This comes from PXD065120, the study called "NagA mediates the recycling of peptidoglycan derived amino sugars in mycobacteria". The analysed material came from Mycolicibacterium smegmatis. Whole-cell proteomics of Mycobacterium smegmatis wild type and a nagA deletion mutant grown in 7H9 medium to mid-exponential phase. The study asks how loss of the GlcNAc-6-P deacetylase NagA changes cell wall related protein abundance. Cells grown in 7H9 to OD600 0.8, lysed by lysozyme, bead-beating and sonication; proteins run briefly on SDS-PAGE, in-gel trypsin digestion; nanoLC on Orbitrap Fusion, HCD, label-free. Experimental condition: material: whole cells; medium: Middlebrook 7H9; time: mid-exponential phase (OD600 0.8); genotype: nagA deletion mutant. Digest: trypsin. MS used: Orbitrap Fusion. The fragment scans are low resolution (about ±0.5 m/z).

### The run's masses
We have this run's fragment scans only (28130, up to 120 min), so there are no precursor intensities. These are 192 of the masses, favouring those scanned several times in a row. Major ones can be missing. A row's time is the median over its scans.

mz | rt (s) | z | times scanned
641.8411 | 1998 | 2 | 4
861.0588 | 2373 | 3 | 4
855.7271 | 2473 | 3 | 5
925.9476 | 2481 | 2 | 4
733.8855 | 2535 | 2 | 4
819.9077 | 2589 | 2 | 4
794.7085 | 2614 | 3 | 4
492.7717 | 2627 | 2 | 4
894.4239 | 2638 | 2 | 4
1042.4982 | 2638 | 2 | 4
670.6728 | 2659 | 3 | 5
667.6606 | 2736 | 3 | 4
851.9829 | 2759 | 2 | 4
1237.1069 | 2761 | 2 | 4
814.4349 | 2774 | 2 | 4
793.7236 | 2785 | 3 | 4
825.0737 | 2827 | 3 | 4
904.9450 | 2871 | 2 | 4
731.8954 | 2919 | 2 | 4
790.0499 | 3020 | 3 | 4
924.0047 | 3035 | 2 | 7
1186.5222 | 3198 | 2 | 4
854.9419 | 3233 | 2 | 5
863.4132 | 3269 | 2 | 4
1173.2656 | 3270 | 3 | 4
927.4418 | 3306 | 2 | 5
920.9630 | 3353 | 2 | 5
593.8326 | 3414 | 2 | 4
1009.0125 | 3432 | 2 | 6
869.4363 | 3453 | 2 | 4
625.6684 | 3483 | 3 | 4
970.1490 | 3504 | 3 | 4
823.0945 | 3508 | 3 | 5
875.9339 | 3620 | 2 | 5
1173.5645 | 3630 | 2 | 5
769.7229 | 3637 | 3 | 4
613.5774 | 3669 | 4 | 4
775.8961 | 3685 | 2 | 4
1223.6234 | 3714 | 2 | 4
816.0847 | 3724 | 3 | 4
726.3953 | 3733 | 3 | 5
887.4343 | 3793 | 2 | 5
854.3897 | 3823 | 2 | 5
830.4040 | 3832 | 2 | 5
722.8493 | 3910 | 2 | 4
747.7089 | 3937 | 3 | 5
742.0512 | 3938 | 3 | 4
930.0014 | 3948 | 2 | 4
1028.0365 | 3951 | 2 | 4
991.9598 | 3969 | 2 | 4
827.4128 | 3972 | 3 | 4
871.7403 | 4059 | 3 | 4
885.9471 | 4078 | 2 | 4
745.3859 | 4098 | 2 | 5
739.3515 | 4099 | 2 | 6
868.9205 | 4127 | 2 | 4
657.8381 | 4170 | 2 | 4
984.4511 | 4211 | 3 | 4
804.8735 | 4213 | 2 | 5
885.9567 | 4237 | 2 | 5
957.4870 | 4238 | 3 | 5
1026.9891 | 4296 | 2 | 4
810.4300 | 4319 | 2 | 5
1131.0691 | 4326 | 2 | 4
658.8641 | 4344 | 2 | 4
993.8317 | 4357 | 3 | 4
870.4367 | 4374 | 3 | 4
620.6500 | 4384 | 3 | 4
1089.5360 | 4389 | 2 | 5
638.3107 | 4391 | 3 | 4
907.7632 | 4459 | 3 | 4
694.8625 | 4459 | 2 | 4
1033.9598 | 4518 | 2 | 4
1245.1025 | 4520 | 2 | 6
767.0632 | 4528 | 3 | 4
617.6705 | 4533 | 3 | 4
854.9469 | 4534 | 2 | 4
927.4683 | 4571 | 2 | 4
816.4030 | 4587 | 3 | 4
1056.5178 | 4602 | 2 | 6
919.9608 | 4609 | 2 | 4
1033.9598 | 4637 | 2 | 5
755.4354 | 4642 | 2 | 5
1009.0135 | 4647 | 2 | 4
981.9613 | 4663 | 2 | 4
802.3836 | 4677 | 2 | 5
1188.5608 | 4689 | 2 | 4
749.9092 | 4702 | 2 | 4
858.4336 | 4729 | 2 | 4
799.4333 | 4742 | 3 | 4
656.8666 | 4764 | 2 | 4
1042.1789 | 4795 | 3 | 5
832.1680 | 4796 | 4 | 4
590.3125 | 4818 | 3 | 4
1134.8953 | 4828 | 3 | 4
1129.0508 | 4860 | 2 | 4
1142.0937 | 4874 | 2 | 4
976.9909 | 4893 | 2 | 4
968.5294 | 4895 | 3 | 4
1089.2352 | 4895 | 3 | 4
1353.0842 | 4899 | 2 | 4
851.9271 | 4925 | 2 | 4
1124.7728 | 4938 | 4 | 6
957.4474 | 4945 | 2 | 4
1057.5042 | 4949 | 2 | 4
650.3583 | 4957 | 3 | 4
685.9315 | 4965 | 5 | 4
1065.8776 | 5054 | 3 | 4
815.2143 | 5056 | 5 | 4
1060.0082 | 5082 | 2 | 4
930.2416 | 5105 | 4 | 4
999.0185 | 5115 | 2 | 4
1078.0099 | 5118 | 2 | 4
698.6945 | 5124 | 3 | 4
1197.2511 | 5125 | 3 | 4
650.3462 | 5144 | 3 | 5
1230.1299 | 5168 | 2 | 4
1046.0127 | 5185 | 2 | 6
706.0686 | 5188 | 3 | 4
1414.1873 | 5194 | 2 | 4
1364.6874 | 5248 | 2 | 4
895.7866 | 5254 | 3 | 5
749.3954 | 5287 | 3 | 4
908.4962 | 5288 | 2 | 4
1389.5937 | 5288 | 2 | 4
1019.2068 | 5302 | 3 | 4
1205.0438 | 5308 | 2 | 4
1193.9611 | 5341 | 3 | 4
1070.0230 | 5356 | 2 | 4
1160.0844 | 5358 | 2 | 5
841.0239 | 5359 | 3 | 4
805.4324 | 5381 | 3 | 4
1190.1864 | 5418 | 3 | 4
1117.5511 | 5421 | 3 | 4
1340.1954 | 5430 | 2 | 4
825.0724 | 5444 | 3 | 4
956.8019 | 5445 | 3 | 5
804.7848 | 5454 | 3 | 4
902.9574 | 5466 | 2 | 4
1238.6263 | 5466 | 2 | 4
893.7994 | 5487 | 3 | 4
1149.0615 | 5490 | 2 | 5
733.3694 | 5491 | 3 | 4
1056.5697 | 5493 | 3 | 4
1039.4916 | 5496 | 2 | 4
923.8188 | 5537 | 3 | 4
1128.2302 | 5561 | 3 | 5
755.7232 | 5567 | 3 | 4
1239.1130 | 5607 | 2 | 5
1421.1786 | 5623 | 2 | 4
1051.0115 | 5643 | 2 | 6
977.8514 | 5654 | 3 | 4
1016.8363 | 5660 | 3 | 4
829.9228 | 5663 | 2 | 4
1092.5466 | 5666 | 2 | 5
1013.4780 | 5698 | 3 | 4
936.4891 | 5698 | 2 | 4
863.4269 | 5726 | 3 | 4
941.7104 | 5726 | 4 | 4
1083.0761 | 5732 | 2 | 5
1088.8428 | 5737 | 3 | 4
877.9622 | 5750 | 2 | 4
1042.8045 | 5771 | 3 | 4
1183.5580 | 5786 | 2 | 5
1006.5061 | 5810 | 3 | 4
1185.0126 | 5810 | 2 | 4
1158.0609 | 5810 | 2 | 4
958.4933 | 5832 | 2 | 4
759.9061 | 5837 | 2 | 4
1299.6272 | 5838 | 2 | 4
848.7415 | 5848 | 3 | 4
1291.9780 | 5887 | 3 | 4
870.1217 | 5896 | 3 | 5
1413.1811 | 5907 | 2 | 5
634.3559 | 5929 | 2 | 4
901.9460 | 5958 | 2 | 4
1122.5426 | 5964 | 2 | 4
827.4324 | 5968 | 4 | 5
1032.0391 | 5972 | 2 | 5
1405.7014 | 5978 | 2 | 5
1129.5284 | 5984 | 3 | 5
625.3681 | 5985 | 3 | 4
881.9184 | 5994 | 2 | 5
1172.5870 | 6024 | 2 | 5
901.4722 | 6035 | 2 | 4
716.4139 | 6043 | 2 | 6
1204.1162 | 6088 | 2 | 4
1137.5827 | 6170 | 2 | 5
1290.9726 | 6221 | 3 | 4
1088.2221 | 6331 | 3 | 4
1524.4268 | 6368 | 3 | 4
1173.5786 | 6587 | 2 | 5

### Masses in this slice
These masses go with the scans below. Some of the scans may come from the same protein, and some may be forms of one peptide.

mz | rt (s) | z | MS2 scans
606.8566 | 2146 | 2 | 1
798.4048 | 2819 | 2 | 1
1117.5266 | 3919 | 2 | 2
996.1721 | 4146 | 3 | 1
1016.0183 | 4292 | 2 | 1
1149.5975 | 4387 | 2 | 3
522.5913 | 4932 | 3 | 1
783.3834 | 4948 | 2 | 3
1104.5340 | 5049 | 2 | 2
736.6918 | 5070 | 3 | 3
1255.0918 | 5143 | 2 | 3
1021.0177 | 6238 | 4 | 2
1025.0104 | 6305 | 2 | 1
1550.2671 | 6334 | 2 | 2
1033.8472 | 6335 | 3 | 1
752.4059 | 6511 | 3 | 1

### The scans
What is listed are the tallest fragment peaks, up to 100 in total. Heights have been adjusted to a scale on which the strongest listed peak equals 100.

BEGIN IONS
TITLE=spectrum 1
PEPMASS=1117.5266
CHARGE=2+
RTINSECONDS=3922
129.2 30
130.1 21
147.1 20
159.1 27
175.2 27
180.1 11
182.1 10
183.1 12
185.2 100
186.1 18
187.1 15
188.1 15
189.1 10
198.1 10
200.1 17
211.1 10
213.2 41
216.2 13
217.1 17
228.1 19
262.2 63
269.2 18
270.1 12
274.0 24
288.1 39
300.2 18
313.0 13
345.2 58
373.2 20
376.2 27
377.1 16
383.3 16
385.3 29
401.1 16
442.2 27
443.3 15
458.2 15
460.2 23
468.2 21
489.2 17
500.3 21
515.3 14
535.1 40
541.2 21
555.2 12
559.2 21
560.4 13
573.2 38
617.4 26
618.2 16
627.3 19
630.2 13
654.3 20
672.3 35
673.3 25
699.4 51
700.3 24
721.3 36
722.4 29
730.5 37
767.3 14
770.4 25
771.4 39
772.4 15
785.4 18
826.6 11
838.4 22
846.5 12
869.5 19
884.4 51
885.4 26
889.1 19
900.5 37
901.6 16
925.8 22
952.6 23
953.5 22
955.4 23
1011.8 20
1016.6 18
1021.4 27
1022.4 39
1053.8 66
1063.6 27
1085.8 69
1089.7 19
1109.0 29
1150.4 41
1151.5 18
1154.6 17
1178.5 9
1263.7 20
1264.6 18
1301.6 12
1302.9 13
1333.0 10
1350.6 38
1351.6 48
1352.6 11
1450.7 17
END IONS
Plausible peptides:
1. LVGDTGEIVSIEHYGESADDK (99%)
Peaks accounted for: [(185.2, "a2"), (262.2, "y2"), (884.4, "y8"), (213.2, "b2"), (1150.4, "y10"), (535.1, "y5"), (1350.6, "y12 or b13"), (721.3, "y7"), (672.3, "b7"), (129.2, "y1-H2O"), (385.3, "b4"), (1021.4, "y9"), (885.4, "y8 iso1"), (468.2, "b5-H2O"), (147.1, "y1"), (1263.7, "y11"), (654.3, "b7-H2O"), (1151.5, "y10 iso1"), (1264.6, "y11 iso1"), (785.4, "b8"), (377.1, "y3"), (458.2, "a5"), (515.3, "a6"), (846.5, "y15^2")]

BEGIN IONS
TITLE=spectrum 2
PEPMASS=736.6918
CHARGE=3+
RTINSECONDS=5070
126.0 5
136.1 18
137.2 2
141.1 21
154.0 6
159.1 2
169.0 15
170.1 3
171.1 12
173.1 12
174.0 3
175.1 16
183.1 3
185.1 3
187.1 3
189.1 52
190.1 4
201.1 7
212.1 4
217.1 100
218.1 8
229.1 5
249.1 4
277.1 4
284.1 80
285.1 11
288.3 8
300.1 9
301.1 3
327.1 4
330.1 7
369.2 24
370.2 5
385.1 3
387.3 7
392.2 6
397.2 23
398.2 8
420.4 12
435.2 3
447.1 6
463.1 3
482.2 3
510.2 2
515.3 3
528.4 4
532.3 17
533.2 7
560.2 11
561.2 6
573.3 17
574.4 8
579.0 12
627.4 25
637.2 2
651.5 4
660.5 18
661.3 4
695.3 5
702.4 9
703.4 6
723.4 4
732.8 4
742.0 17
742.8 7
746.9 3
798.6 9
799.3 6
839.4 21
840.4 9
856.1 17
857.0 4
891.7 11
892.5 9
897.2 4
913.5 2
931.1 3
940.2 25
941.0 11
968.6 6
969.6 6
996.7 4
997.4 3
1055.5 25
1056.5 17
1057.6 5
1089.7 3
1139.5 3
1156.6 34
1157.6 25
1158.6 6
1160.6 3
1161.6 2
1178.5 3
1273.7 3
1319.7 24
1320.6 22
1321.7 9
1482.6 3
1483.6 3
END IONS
Plausible peptides:
1. SEIPADLYYTSEHEWVLR (99%)
Peaks accounted for: [(217.1, "b2"), (189.1, "a2"), (1156.6, "y9"), (1055.5, "y8"), (940.2, "y15^2"), (1157.6, "y9 iso1"), (1319.7, "y10"), (369.2, "y3-H2O"), (1320.6, "y10 iso1"), (839.4, "y6"), (136.1, "imm. Y"), (660.5, "y10^2"), (742.0, "y11^2"), (856.1, "y13^2"), (1056.5, "y8 iso1"), (573.3, "y4"), (175.1, "y1"), (579.0, "y9^2"), (420.4, "y6^2"), (891.7, "y14^2"), (840.4, "y6 iso1"), (702.4, "y5"), (798.6, "y12^2"), (288.3, "y2"), (574.4, "y4 iso1"), (330.1, "b3"), (387.3, "y3"), (968.6, "y7"), (370.2, "y3-H2O iso1"), (996.7, "y16^2"), (1139.5, "y9-NH3"), (159.1, "imm. W")]

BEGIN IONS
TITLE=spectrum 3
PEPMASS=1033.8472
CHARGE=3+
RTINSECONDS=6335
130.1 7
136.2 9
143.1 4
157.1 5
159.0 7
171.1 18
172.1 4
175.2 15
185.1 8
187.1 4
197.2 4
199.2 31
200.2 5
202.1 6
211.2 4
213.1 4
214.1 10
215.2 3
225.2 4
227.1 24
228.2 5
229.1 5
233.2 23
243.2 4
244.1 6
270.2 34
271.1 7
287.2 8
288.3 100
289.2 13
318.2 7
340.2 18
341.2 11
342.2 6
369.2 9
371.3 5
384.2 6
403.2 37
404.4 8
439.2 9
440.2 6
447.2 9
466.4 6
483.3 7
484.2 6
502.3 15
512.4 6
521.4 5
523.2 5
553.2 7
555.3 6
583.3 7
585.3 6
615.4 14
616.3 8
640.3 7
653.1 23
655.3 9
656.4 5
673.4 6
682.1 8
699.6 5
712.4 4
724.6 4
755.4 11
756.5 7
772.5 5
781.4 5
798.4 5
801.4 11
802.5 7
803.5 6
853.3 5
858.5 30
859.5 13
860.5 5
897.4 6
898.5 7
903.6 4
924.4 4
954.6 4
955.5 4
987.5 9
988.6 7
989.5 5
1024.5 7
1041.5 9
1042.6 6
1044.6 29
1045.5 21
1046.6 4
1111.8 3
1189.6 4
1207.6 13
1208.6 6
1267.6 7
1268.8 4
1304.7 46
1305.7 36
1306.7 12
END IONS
Plausible peptides:
1. VVAVNGDLEGSPELVNSDPYGEGWLVDLR (99%)
Peaks accounted for: [(288.3, "y2"), (1304.7, "y11"), (403.2, "y3"), (1305.7, "y11 iso1"), (270.2, "b3"), (199.2, "b2"), (858.5, "y7"), (1044.6, "y9"), (653.1, "y11^2"), (1045.5, "y9 iso1"), (171.1, "a2"), (175.2, "y1"), (502.3, "y4"), (615.4, "y5"), (859.5, "y7 iso1"), (1207.6, "y10"), (801.4, "y6"), (1041.5, "b11"), (136.2, "imm. Y"), (987.5, "y8"), (369.2, "b4"), (655.3, "b7"), (404.4, "y3 iso1"), (682.1, "b14-H2O^2"), (1024.5, "b11-NH3"), (898.5, "b18^2"), (802.5, "y6 iso1"), (159.0, "imm. W"), (988.6, "y8 iso1"), (483.3, "b5"), (1267.6, "b13"), (1042.6, "b11 iso1"), (1208.6, "y10 iso1"), (897.4, "b9"), (954.6, "b10"), (1268.8, "b13 iso1")]

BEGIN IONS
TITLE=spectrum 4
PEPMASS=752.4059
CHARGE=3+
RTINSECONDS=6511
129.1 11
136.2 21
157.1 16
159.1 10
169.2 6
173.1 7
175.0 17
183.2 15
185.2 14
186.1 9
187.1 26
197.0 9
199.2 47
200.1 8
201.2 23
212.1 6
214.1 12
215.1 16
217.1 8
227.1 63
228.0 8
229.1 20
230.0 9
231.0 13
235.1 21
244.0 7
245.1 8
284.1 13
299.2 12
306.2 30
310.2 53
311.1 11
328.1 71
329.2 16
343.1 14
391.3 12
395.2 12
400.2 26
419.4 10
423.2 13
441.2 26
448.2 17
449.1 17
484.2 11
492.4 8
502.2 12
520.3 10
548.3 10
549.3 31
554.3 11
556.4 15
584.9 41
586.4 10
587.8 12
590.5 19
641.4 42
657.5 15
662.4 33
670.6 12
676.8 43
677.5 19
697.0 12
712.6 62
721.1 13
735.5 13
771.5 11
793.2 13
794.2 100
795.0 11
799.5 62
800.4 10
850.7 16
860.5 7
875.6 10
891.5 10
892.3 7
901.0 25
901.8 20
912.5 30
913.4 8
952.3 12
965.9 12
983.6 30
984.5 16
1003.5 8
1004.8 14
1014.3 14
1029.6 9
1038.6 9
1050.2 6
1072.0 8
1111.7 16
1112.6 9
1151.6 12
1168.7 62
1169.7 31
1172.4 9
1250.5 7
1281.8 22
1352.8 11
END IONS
Plausible peptides:
1. LDPETIYAAIGQALHLTTATR (99%)
Peaks accounted for: [(794.2, "y15^2"), (1168.7, "y11"), (799.5, "y7"), (712.6, "y14^2"), (676.8, "y13^2 or y19^3"), (641.4, "y12^2"), (584.9, "y11^2"), (662.4, "y6"), (549.3, "y5"), (1169.7, "y11 iso1"), (983.6, "y9"), (912.5, "y8"), (400.2, "y7^2"), (901.0, "y17^2"), (201.2, "a2"), (1281.8, "y12"), (136.2, "imm. Y"), (229.1, "b2"), (175.0, "y1"), (448.2, "y4"), (157.1, "y1-H2O"), (850.7, "y16^2"), (1111.7, "y10"), (984.5, "y9 iso1"), (556.4, "y10^2 or b5"), (1014.3, "y19^2"), (965.9, "y18^2"), (1352.8, "y13"), (800.4, "y7 iso1"), (1112.6, "y10 iso1"), (913.4, "y8 iso1"), (492.4, "y9^2"), (1072.0, "y20^2"), (212.1, "b2-NH3")]

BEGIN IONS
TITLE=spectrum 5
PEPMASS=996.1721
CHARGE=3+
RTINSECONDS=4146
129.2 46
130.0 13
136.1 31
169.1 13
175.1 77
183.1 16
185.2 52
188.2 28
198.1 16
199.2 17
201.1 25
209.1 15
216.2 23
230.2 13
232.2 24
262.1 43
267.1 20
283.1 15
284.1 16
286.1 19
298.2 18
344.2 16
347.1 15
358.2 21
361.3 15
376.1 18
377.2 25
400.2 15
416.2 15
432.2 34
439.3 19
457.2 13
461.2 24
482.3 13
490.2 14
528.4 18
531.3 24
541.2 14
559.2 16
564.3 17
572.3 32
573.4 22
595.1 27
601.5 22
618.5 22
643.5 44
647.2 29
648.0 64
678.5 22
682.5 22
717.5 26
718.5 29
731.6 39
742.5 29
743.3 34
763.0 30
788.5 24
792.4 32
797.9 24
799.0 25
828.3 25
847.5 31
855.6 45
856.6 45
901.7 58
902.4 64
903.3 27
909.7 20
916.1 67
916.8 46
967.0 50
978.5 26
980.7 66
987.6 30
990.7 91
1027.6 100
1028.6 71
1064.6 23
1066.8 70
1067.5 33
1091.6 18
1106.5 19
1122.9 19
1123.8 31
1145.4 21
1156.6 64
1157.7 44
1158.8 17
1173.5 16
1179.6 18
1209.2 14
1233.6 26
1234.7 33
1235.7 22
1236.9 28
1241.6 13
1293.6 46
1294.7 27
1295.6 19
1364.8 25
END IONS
Plausible peptides:
1. LRDAENEKVYGEFAAHEGDIVAGVIQR (99%)
Peaks accounted for: [(1027.6, "y10"), (175.1, "y1"), (1028.6, "y10 iso1"), (1066.8, "b19^2"), (916.1, "b16^2"), (980.7, "b17^2"), (1156.6, "y11"), (1293.6, "y12"), (856.6, "y16^2"), (855.6, "y8"), (643.5, "y6"), (1157.7, "y11 iso1"), (792.4, "y15^2"), (572.3, "y5"), (847.5, "b15^2"), (136.1, "imm. Y"), (742.5, "y7"), (718.5, "y14^2"), (1236.9, "b23^2"), (1294.7, "y12 iso1"), (828.3, "b7"), (1364.8, "y13"), (439.3, "b4-NH3"), (1122.9, "b20^2"), (528.4, "b9^2 or y15^3"), (416.2, "y3")]

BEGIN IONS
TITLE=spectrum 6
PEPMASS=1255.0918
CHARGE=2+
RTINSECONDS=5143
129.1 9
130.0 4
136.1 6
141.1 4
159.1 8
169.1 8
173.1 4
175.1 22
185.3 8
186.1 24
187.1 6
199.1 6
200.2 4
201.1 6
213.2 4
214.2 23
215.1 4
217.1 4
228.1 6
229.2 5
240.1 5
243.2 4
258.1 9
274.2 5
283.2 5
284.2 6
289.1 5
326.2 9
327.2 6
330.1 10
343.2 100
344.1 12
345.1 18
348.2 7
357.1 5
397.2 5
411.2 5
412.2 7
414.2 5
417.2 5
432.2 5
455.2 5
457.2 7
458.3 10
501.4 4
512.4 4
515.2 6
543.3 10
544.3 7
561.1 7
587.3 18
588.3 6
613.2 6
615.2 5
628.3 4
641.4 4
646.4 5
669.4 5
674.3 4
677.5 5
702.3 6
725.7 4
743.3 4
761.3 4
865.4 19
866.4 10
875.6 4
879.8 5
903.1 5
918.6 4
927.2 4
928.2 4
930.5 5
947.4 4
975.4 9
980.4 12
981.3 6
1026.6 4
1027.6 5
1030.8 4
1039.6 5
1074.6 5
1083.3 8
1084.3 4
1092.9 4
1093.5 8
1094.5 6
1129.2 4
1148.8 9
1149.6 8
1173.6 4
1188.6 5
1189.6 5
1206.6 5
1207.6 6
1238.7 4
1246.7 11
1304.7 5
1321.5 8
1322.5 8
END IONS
Plausible peptides:
1. NVMSELSGEKIDIIDYDEDPAR (99%)
Peaks accounted for: [(343.2, "y3"), (186.1, "a2"), (214.2, "b2"), (175.1, "y1"), (865.4, "y7"), (345.1, "b3"), (587.3, "y5"), (980.4, "y8"), (866.4, "y7 iso1"), (458.3, "y4"), (543.3, "b5-H2O"), (1148.8, "y20^2"), (975.4, "y17^2"), (326.2, "y3-NH3"), (1093.5, "y9"), (1321.5, "y11"), (1322.5, "y11 iso1"), (1094.5, "y9 iso1"), (136.1, "imm. Y"), (981.3, "y8 iso1"), (588.3, "y5 iso1"), (228.1, "y2-H2O"), (702.3, "y6"), (414.2, "b4-H2O"), (1206.6, "y10"), (1188.6, "b11"), (432.2, "b4"), (930.5, "b9-NH3"), (743.3, "b7-H2O"), (761.3, "b7"), (674.3, "b6"), (947.4, "b9")]

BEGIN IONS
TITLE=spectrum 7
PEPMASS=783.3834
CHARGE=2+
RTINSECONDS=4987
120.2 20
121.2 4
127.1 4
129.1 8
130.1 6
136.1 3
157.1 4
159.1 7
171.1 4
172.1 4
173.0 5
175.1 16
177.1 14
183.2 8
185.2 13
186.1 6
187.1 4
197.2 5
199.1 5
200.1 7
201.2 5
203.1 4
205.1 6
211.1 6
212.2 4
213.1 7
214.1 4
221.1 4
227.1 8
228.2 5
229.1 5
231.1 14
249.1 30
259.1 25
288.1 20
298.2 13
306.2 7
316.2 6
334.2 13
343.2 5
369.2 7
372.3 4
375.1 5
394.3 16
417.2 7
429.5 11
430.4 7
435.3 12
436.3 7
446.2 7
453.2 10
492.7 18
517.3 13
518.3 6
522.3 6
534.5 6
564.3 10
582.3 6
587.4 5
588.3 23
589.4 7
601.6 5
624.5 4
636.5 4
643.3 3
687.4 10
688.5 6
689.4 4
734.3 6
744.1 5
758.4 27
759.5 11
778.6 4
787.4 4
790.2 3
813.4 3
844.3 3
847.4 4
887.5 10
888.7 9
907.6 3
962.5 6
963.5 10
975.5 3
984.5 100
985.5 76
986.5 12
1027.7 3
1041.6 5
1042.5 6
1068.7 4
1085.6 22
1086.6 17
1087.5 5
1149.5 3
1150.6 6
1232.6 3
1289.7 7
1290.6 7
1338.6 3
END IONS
Plausible peptides:
1. EFGFTPEAVAAAAER (99%)
Peaks accounted for: [(984.5, "y10"), (985.5, "y10 iso1"), (249.1, "a2"), (758.4, "y8"), (259.1, "b2-H2O"), (588.3, "y6"), (1085.6, "y11"), (120.2, "imm. F"), (492.7, "y10^2"), (1086.6, "y11 iso1"), (175.1, "y1"), (517.3, "y5"), (334.2, "b3"), (435.3, "y9-H2O^2"), (759.5, "y8 iso1"), (887.5, "y9"), (453.2, "a4"), (564.3, "b5-H2O"), (687.4, "y7"), (1289.7, "y13"), (306.2, "a3"), (589.4, "y6 iso1"), (1290.6, "y13 iso1"), (446.2, "y4"), (316.2, "b3-H2O"), (518.3, "y5 iso1"), (582.3, "b5"), (157.1, "y1-H2O"), (1232.6, "y12")]

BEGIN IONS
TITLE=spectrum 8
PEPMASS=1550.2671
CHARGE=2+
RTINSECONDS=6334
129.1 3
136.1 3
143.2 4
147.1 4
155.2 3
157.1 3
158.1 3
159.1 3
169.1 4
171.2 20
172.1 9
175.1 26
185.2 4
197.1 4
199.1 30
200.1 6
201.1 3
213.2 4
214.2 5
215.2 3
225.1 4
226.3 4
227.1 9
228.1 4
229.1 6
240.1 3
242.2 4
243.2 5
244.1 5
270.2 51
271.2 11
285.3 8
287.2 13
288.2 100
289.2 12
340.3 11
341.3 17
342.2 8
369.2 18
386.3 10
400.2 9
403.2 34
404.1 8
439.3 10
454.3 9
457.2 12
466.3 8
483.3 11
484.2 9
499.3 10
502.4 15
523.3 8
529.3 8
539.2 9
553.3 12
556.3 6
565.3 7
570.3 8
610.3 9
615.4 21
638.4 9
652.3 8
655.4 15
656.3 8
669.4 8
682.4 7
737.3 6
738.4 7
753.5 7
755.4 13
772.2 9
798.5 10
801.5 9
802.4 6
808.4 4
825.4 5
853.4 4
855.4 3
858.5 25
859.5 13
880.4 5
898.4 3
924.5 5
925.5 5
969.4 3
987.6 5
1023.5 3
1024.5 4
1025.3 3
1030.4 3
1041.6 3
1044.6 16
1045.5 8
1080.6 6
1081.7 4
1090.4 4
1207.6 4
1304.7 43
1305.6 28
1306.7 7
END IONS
The same neutral mass as scan 3, at another charge and at about the same time. The peaks in common include scan 3's y4, y5, y6, y7, y8, y9, y10 and y11.
Plausible peptides:
1. VVAVNGDLEGSPELVNSDPYGEGWLVDLR (99%)
Peaks accounted for: [(288.2, "y2"), (270.2, "b3"), (1304.7, "y11"), (403.2, "y3"), (199.1, "b2"), (1305.6, "y11 iso1"), (175.1, "y1"), (858.5, "y7"), (615.4, "y5"), (171.2, "a2"), (369.2, "b4"), (341.3, "a4"), (1044.6, "y9"), (502.4, "y4"), (655.4, "b7"), (859.5, "y7 iso1"), (483.3, "b5"), (386.3, "y3-NH3"), (801.5, "y6"), (638.4, "b7-NH3"), (466.3, "b5-NH3"), (1045.5, "y9 iso1"), (404.1, "y3 iso1"), (523.3, "b6-NH3"), (802.4, "y6 iso1"), (880.4, "b9-NH3"), (987.6, "y8"), (1024.5, "b11-NH3"), (1207.6, "y10"), (242.2, "a3"), (969.4, "y8-H2O"), (136.1, "imm. Y"), (1041.6, "b11"), (159.1, "imm. W"), (157.1, "y1-H2O"), (1023.5, "b11-H2O")]

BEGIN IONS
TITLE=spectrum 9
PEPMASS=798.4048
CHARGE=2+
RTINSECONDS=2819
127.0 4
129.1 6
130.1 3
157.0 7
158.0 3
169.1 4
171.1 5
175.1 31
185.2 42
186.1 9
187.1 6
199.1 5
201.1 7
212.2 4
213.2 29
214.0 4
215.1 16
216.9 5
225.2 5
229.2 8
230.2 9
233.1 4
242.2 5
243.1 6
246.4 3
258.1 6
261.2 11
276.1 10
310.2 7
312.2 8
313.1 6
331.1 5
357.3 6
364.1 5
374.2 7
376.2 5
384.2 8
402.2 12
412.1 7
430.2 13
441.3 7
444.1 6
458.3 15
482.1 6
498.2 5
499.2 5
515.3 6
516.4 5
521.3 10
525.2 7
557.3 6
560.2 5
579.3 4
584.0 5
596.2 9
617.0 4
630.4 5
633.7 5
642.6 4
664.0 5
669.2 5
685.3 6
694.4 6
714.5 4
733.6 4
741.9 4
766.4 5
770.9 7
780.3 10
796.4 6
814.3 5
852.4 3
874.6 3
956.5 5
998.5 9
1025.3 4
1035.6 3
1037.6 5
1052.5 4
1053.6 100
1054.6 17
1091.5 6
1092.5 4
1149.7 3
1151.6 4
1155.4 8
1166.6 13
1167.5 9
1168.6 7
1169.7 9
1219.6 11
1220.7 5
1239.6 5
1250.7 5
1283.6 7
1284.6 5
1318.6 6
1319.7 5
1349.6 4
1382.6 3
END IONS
Plausible peptides:
1. GSEGVIPAAEQVPGER (99%)
Peaks accounted for: [(1053.6, "y10"), (175.1, "y1"), (1054.6, "y10 iso1"), (458.3, "y4"), (1166.6, "y11"), (430.2, "b5"), (402.2, "a5"), (1167.5, "y11 iso1"), (412.1, "b5-H2O"), (525.2, "b6-H2O"), (441.3, "y4-NH3"), (557.3, "y5"), (796.4, "y7-H2O"), (515.3, "a6"), (685.3, "y6"), (331.1, "b4"), (956.5, "y9"), (127.0, "b2-H2O"), (1149.7, "y11-NH3"), (1035.6, "y10-H2O")]

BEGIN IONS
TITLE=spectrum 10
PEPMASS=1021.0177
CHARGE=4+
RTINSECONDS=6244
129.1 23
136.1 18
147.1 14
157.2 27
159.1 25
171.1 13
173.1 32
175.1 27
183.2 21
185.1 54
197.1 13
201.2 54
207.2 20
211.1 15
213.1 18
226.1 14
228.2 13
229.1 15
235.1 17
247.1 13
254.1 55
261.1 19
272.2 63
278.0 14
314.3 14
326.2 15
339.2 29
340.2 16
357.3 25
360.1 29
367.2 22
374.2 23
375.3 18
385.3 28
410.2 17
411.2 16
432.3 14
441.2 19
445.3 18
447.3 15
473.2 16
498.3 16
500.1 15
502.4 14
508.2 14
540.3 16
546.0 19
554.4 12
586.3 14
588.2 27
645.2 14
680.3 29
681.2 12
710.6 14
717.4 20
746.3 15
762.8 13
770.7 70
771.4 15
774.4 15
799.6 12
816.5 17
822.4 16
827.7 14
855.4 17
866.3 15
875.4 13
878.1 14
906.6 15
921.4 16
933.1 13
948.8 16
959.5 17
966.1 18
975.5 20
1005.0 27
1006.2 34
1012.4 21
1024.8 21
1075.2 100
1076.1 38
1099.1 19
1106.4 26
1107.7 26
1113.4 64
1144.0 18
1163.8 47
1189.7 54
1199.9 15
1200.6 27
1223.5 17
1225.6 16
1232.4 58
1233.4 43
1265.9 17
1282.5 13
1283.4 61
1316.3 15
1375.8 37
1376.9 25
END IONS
Plausible peptides:
1. LASLMDIDPIYVWTHDSIGLGEDGPTHQPIEHLAALR (99%)
Peaks accounted for: [(1075.2, "y29^3"), (1113.4, "y30^3"), (272.2, "b3"), (1232.4, "y23^2"), (254.1, "b3-H2O"), (185.1, "b2"), (1163.8, "y22^2"), (1375.8, "y25^2"), (1006.2, "y19^2"), (680.3, "y6"), (385.3, "b4"), (157.2, "a2 or y1-H2O"), (175.1, "y1"), (159.1, "imm. W"), (367.2, "b4-H2O"), (136.1, "imm. Y"), (498.3, "b5-H2O"), (1282.5, "y24^2"), (681.2, "y6 iso1")]

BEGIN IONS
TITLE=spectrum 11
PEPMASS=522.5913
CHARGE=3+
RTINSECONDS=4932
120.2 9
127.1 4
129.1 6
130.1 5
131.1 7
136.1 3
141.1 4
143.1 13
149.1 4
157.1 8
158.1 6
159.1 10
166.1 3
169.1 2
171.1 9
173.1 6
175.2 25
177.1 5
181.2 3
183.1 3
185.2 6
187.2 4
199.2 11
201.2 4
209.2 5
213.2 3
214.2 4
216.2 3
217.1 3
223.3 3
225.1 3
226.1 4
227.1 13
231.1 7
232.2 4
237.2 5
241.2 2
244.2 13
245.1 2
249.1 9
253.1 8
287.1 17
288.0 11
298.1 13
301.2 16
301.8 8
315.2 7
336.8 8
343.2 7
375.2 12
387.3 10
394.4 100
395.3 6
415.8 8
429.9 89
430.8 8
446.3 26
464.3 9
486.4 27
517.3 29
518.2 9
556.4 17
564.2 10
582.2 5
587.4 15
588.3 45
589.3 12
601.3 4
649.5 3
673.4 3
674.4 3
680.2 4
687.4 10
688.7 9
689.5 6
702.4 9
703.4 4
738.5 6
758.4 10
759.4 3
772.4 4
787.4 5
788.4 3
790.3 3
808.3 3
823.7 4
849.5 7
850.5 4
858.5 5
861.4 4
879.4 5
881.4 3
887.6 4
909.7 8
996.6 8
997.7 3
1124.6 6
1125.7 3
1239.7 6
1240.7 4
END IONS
Same neutral mass as scan 7, at another charge. Shared peaks include scan 7's b5, y1, y4, y5, y6, y7, y8 and y9.
Plausible peptides:
1. EFGFTPEAVAAAAER (98%)
Peaks accounted for: [(588.3, "y6"), (517.3, "y5"), (446.3, "y4"), (175.2, "y1"), (287.1, "y2-NH3"), (587.4, "b12-H2O^2"), (375.2, "y3"), (589.3, "y6 iso1"), (564.2, "b5-H2O"), (758.4, "y8"), (687.4, "y7"), (120.2, "imm. F"), (518.2, "y5 iso1"), (249.1, "a2"), (157.1, "y1-H2O"), (582.2, "b5"), (879.4, "b8"), (861.4, "b8-H2O"), (887.6, "y9"), (808.3, "b7"), (790.3, "b7-H2O"), (759.4, "y8 iso1")]

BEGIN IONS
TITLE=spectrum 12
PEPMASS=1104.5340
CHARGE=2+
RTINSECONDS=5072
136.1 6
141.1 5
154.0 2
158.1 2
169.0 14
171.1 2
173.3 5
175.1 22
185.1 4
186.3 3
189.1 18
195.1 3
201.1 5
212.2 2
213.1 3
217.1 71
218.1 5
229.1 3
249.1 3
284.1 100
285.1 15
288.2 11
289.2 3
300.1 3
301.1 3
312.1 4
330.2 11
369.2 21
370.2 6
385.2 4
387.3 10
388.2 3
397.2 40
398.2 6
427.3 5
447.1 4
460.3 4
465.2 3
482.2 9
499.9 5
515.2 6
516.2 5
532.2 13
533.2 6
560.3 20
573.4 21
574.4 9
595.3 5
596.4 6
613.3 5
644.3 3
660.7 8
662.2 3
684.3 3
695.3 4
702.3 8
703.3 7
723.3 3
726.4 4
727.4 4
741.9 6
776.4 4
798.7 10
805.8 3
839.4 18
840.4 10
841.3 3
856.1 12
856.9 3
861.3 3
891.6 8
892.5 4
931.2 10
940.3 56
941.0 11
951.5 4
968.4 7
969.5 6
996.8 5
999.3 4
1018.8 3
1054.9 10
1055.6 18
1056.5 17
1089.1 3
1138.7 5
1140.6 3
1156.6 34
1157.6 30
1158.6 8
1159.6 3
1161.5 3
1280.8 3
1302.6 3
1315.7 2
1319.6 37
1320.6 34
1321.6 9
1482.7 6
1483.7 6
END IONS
Same neutral mass as scan 2, in a different charge state and at about the same time. Recurring here: that scan's y8, y9, y10, y11^2, y12^2, y13^2, y14^2 and y15^2.
Plausible peptides:
1. SEIPADLYYTSEHEWVLR (99%)
Peaks accounted for: [(217.1, "b2"), (940.3, "y15^2"), (1319.6, "y10"), (1156.6, "y9"), (1320.6, "y10 iso1"), (1157.6, "y9 iso1"), (175.1, "y1"), (369.2, "y3-H2O"), (573.4, "y4"), (1055.6, "y8"), (839.4, "y6"), (189.1, "a2"), (856.1, "y13^2"), (288.2, "y2"), (330.2, "b3"), (387.3, "y3"), (798.7, "y12^2"), (840.4, "y6 iso1"), (574.4, "y4 iso1"), (702.3, "y5"), (891.6, "y14^2"), (968.4, "y7"), (1482.7, "y11"), (1483.7, "y11 iso1"), (136.1, "imm. Y"), (741.9, "y11^2"), (595.3, "b6-H2O"), (613.3, "b6"), (427.3, "b4"), (951.5, "y7-NH3"), (312.1, "b3-H2O"), (726.4, "b7"), (1302.6, "y10-NH3"), (388.2, "y3 iso1"), (158.1, "y1-NH3")]

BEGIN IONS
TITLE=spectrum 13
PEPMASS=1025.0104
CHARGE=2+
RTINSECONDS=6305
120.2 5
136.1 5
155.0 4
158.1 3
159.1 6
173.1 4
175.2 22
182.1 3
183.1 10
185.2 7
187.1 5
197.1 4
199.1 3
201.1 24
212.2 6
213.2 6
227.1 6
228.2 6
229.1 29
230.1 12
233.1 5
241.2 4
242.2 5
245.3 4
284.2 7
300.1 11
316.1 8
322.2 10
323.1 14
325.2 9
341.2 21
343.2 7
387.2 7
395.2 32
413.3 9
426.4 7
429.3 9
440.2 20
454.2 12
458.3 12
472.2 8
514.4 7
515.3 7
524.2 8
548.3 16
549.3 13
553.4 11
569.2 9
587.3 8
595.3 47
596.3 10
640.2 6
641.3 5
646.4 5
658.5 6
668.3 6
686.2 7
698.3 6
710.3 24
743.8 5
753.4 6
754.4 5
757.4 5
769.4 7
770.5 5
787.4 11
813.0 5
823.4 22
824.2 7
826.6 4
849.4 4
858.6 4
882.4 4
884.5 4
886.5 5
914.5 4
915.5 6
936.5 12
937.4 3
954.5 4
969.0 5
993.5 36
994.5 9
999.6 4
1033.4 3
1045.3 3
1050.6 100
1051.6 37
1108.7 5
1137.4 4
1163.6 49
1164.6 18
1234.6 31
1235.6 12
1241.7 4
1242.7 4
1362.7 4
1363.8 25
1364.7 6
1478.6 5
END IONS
Plausible peptides:
1. VEAGTLDEALGGLLDAEGYR (99%)
Peaks accounted for: [(1050.6, "y10"), (1163.6, "y11"), (595.3, "y5"), (1051.6, "y10 iso1"), (993.5, "y9"), (395.2, "y3"), (1234.6, "y12"), (229.1, "b2"), (1363.8, "y13"), (201.1, "a2"), (710.3, "y6"), (823.4, "y7"), (175.2, "y1"), (440.2, "b5-H2O"), (1164.6, "y11 iso1"), (458.3, "b5"), (936.5, "y8"), (1235.6, "y12 iso1"), (553.4, "b6-H2O"), (787.4, "a8"), (300.1, "b3"), (596.3, "y5 iso1"), (994.5, "y9 iso1"), (524.2, "y4"), (824.2, "y7 iso1"), (668.3, "b7-H2O"), (1364.7, "y13 iso1"), (886.5, "b9"), (136.1, "imm. Y"), (999.6, "b10"), (937.4, "y8 iso1"), (158.1, "y1-NH3")]

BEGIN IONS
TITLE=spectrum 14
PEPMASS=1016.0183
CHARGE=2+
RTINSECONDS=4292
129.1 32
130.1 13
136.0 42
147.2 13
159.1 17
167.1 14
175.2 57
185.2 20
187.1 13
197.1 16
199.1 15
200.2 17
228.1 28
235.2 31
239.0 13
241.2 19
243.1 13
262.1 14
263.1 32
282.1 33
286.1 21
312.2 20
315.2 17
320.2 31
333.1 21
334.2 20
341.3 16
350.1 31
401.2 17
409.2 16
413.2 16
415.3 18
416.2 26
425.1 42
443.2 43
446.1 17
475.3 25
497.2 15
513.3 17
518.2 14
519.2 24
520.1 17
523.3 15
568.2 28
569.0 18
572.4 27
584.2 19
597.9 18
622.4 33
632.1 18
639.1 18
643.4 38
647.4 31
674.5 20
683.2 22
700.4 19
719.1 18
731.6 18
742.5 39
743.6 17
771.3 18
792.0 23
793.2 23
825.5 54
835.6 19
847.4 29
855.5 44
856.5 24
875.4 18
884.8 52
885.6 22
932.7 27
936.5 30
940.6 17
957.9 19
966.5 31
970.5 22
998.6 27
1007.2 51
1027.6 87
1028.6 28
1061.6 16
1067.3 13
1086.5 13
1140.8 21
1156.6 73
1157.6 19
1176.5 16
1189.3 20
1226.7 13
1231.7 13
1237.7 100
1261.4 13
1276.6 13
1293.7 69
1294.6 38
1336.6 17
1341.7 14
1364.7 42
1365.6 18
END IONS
Relative to scan 5, the neutral mass is about 955.47 Da lighter. Shared peaks include that scan's y6, y7, y8, y10, y11, y12, y13 and y15^2.
Plausible peptides:
1. VYGEFAAHEGDIVAGVIQR (99%)
Peaks accounted for: [(1027.6, "y10"), (1156.6, "y11"), (1293.7, "y12"), (175.2, "y1"), (1007.2, "p-H2O^2"), (855.5, "y8"), (1364.7, "y13"), (136.0, "imm. Y"), (742.5, "y7"), (643.4, "y6"), (1294.6, "y12 iso1"), (263.1, "b2"), (235.2, "a2"), (647.4, "y12^2"), (966.5, "y18^2"), (320.2, "b3"), (847.4, "a8"), (1028.6, "y10 iso1"), (572.4, "y5"), (416.2, "y3"), (856.5, "y8 iso1"), (792.0, "y15^2"), (970.5, "y9"), (1157.6, "y11 iso1"), (875.4, "b8"), (1365.6, "y13 iso1"), (743.6, "y7 iso1"), (1061.6, "b10"), (1176.5, "b11")]

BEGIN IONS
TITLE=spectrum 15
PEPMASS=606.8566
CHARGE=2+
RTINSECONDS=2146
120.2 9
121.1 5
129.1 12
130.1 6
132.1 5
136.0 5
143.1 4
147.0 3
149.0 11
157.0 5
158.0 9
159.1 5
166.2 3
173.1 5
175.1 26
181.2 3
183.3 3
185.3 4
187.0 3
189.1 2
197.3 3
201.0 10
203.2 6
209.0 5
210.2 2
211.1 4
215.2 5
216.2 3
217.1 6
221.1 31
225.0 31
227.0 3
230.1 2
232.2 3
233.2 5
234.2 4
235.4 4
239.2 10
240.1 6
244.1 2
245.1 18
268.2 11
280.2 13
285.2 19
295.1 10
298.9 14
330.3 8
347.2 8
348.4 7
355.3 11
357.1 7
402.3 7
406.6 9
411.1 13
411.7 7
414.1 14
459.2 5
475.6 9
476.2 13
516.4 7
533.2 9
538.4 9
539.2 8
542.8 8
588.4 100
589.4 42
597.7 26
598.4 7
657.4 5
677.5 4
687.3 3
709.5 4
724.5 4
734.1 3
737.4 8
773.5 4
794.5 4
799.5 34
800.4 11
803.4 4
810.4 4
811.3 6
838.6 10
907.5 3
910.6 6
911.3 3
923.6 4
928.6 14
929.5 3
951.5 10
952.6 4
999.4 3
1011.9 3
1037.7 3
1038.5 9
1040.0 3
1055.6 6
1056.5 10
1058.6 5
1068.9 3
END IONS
Plausible peptides:
1. GAREPLITLSR (99%)
Peaks accounted for: [(799.5, "y7"), (597.7, "p-H2O^2"), (175.1, "y1"), (285.2, "b3"), (245.1, "y2-NH3"), (928.6, "y8"), (414.1, "b4"), (476.2, "y4"), (129.1, "b2"), (268.2, "b3-NH3"), (800.4, "y7 iso1"), (951.5, "b9"), (838.6, "b8"), (1038.5, "b10"), (158.0, "y1-NH3"), (737.4, "b7"), (910.6, "y8-H2O"), (709.5, "a7"), (952.6, "b9 iso1"), (929.5, "y8 iso1"), (244.1, "y2-H2O")]

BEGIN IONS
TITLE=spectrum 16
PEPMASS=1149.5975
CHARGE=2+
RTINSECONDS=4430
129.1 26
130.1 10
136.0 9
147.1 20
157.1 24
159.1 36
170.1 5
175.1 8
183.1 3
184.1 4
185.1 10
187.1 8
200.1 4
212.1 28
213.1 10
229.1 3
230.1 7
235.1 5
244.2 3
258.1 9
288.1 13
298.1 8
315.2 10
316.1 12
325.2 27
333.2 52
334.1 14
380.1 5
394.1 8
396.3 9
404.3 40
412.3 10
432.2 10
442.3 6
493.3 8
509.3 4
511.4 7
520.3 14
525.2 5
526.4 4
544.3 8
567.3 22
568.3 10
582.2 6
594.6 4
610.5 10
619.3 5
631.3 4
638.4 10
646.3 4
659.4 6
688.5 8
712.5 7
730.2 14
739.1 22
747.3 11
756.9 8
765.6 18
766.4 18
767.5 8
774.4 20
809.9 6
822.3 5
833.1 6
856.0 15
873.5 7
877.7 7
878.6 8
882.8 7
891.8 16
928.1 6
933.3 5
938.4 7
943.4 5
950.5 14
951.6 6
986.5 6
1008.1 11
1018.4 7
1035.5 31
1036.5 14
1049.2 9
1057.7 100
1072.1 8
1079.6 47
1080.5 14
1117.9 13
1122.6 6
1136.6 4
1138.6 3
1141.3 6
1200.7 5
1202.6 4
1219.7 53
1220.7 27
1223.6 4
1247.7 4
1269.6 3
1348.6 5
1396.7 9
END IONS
Plausible peptides:
1. AIPNLSVVRPGDPNETAYAWK (99%)
Peaks accounted for: [(1057.7, "y19^2"), (1219.7, "b12"), (333.2, "y2"), (1079.6, "y9"), (404.3, "y3"), (159.1, "imm. W"), (1220.7, "b12 iso1"), (129.1, "y1-H2O"), (157.1, "a2"), (567.3, "y4"), (147.1, "y1"), (766.4, "a8"), (1080.5, "y9 iso1"), (950.5, "b9"), (316.1, "y2-NH3"), (185.1, "b2"), (315.2, "y2-H2O"), (610.5, "b12^2"), (638.4, "y5"), (136.0, "imm. Y"), (396.3, "b4"), (951.6, "b9 iso1"), (1348.6, "y12"), (1202.6, "b12-NH3"), (509.3, "b5")]

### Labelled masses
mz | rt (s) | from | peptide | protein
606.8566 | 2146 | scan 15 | GAREPLITLSR | nusA
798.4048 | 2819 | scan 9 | GSEGVIPAAEQVPGER | nusA
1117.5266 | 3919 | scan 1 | LVGDTGEIVSIEHYGESADDK | tkt
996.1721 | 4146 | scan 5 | LRDAENEKVYGEFAAHEGDIVAGVIQR | nusA
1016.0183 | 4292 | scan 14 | VYGEFAAHEGDIVAGVIQR | nusA
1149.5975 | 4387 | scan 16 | AIPNLSVVRPGDPNETAYAWK | tkt
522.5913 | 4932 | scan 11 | EFGFTPEAVAAAAER | tkt
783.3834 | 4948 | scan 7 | EFGFTPEAVAAAAER | tkt
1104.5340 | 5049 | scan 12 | SEIPADLYYTSEHEWVLR | gcvH
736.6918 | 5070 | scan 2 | SEIPADLYYTSEHEWVLR | gcvH
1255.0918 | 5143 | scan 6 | NVMSELSGEKIDIIDYDEDPAR | nusA
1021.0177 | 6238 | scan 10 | LASLMDIDPIYVWTHDSIGLGEDGPTHQPIEHLAALR | tkt
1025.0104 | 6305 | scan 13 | VEAGTLDEALGGLLDAEGYR | gcvH
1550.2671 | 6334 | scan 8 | VVAVNGDLEGSPELVNSDPYGEGWLVDLR | gcvH
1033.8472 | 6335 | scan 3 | VVAVNGDLEGSPELVNSDPYGEGWLVDLR | gcvH
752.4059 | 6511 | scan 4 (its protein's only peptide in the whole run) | LDPETIYAAIGQALHLTTATR | 2-methylcitrate dehydratase (A0R6R6) (rests on one peptide)

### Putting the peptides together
- Scans 1, 7, 10, 11 and 16: 4 peptides of Transketolase (tkt, A0QWY0). These scans cover residues 477-534, 653-673 and 678-692 of its 696 residues.
- Scans 2, 3, 8, 12 and 13: 3 peptides of Glycine cleavage system H protein (gcvH, A0QYG3). These scans cover residues 2-19 and 78-126 of its 131 residues.
- Scans 5, 6, 9, 14 and 15: 5 peptides of Transcription termination/antitermination protein NusA (nusA, I7G703). These scans cover residues 95-121, 141-156, 173-183 and 245-266 of its 343 residues.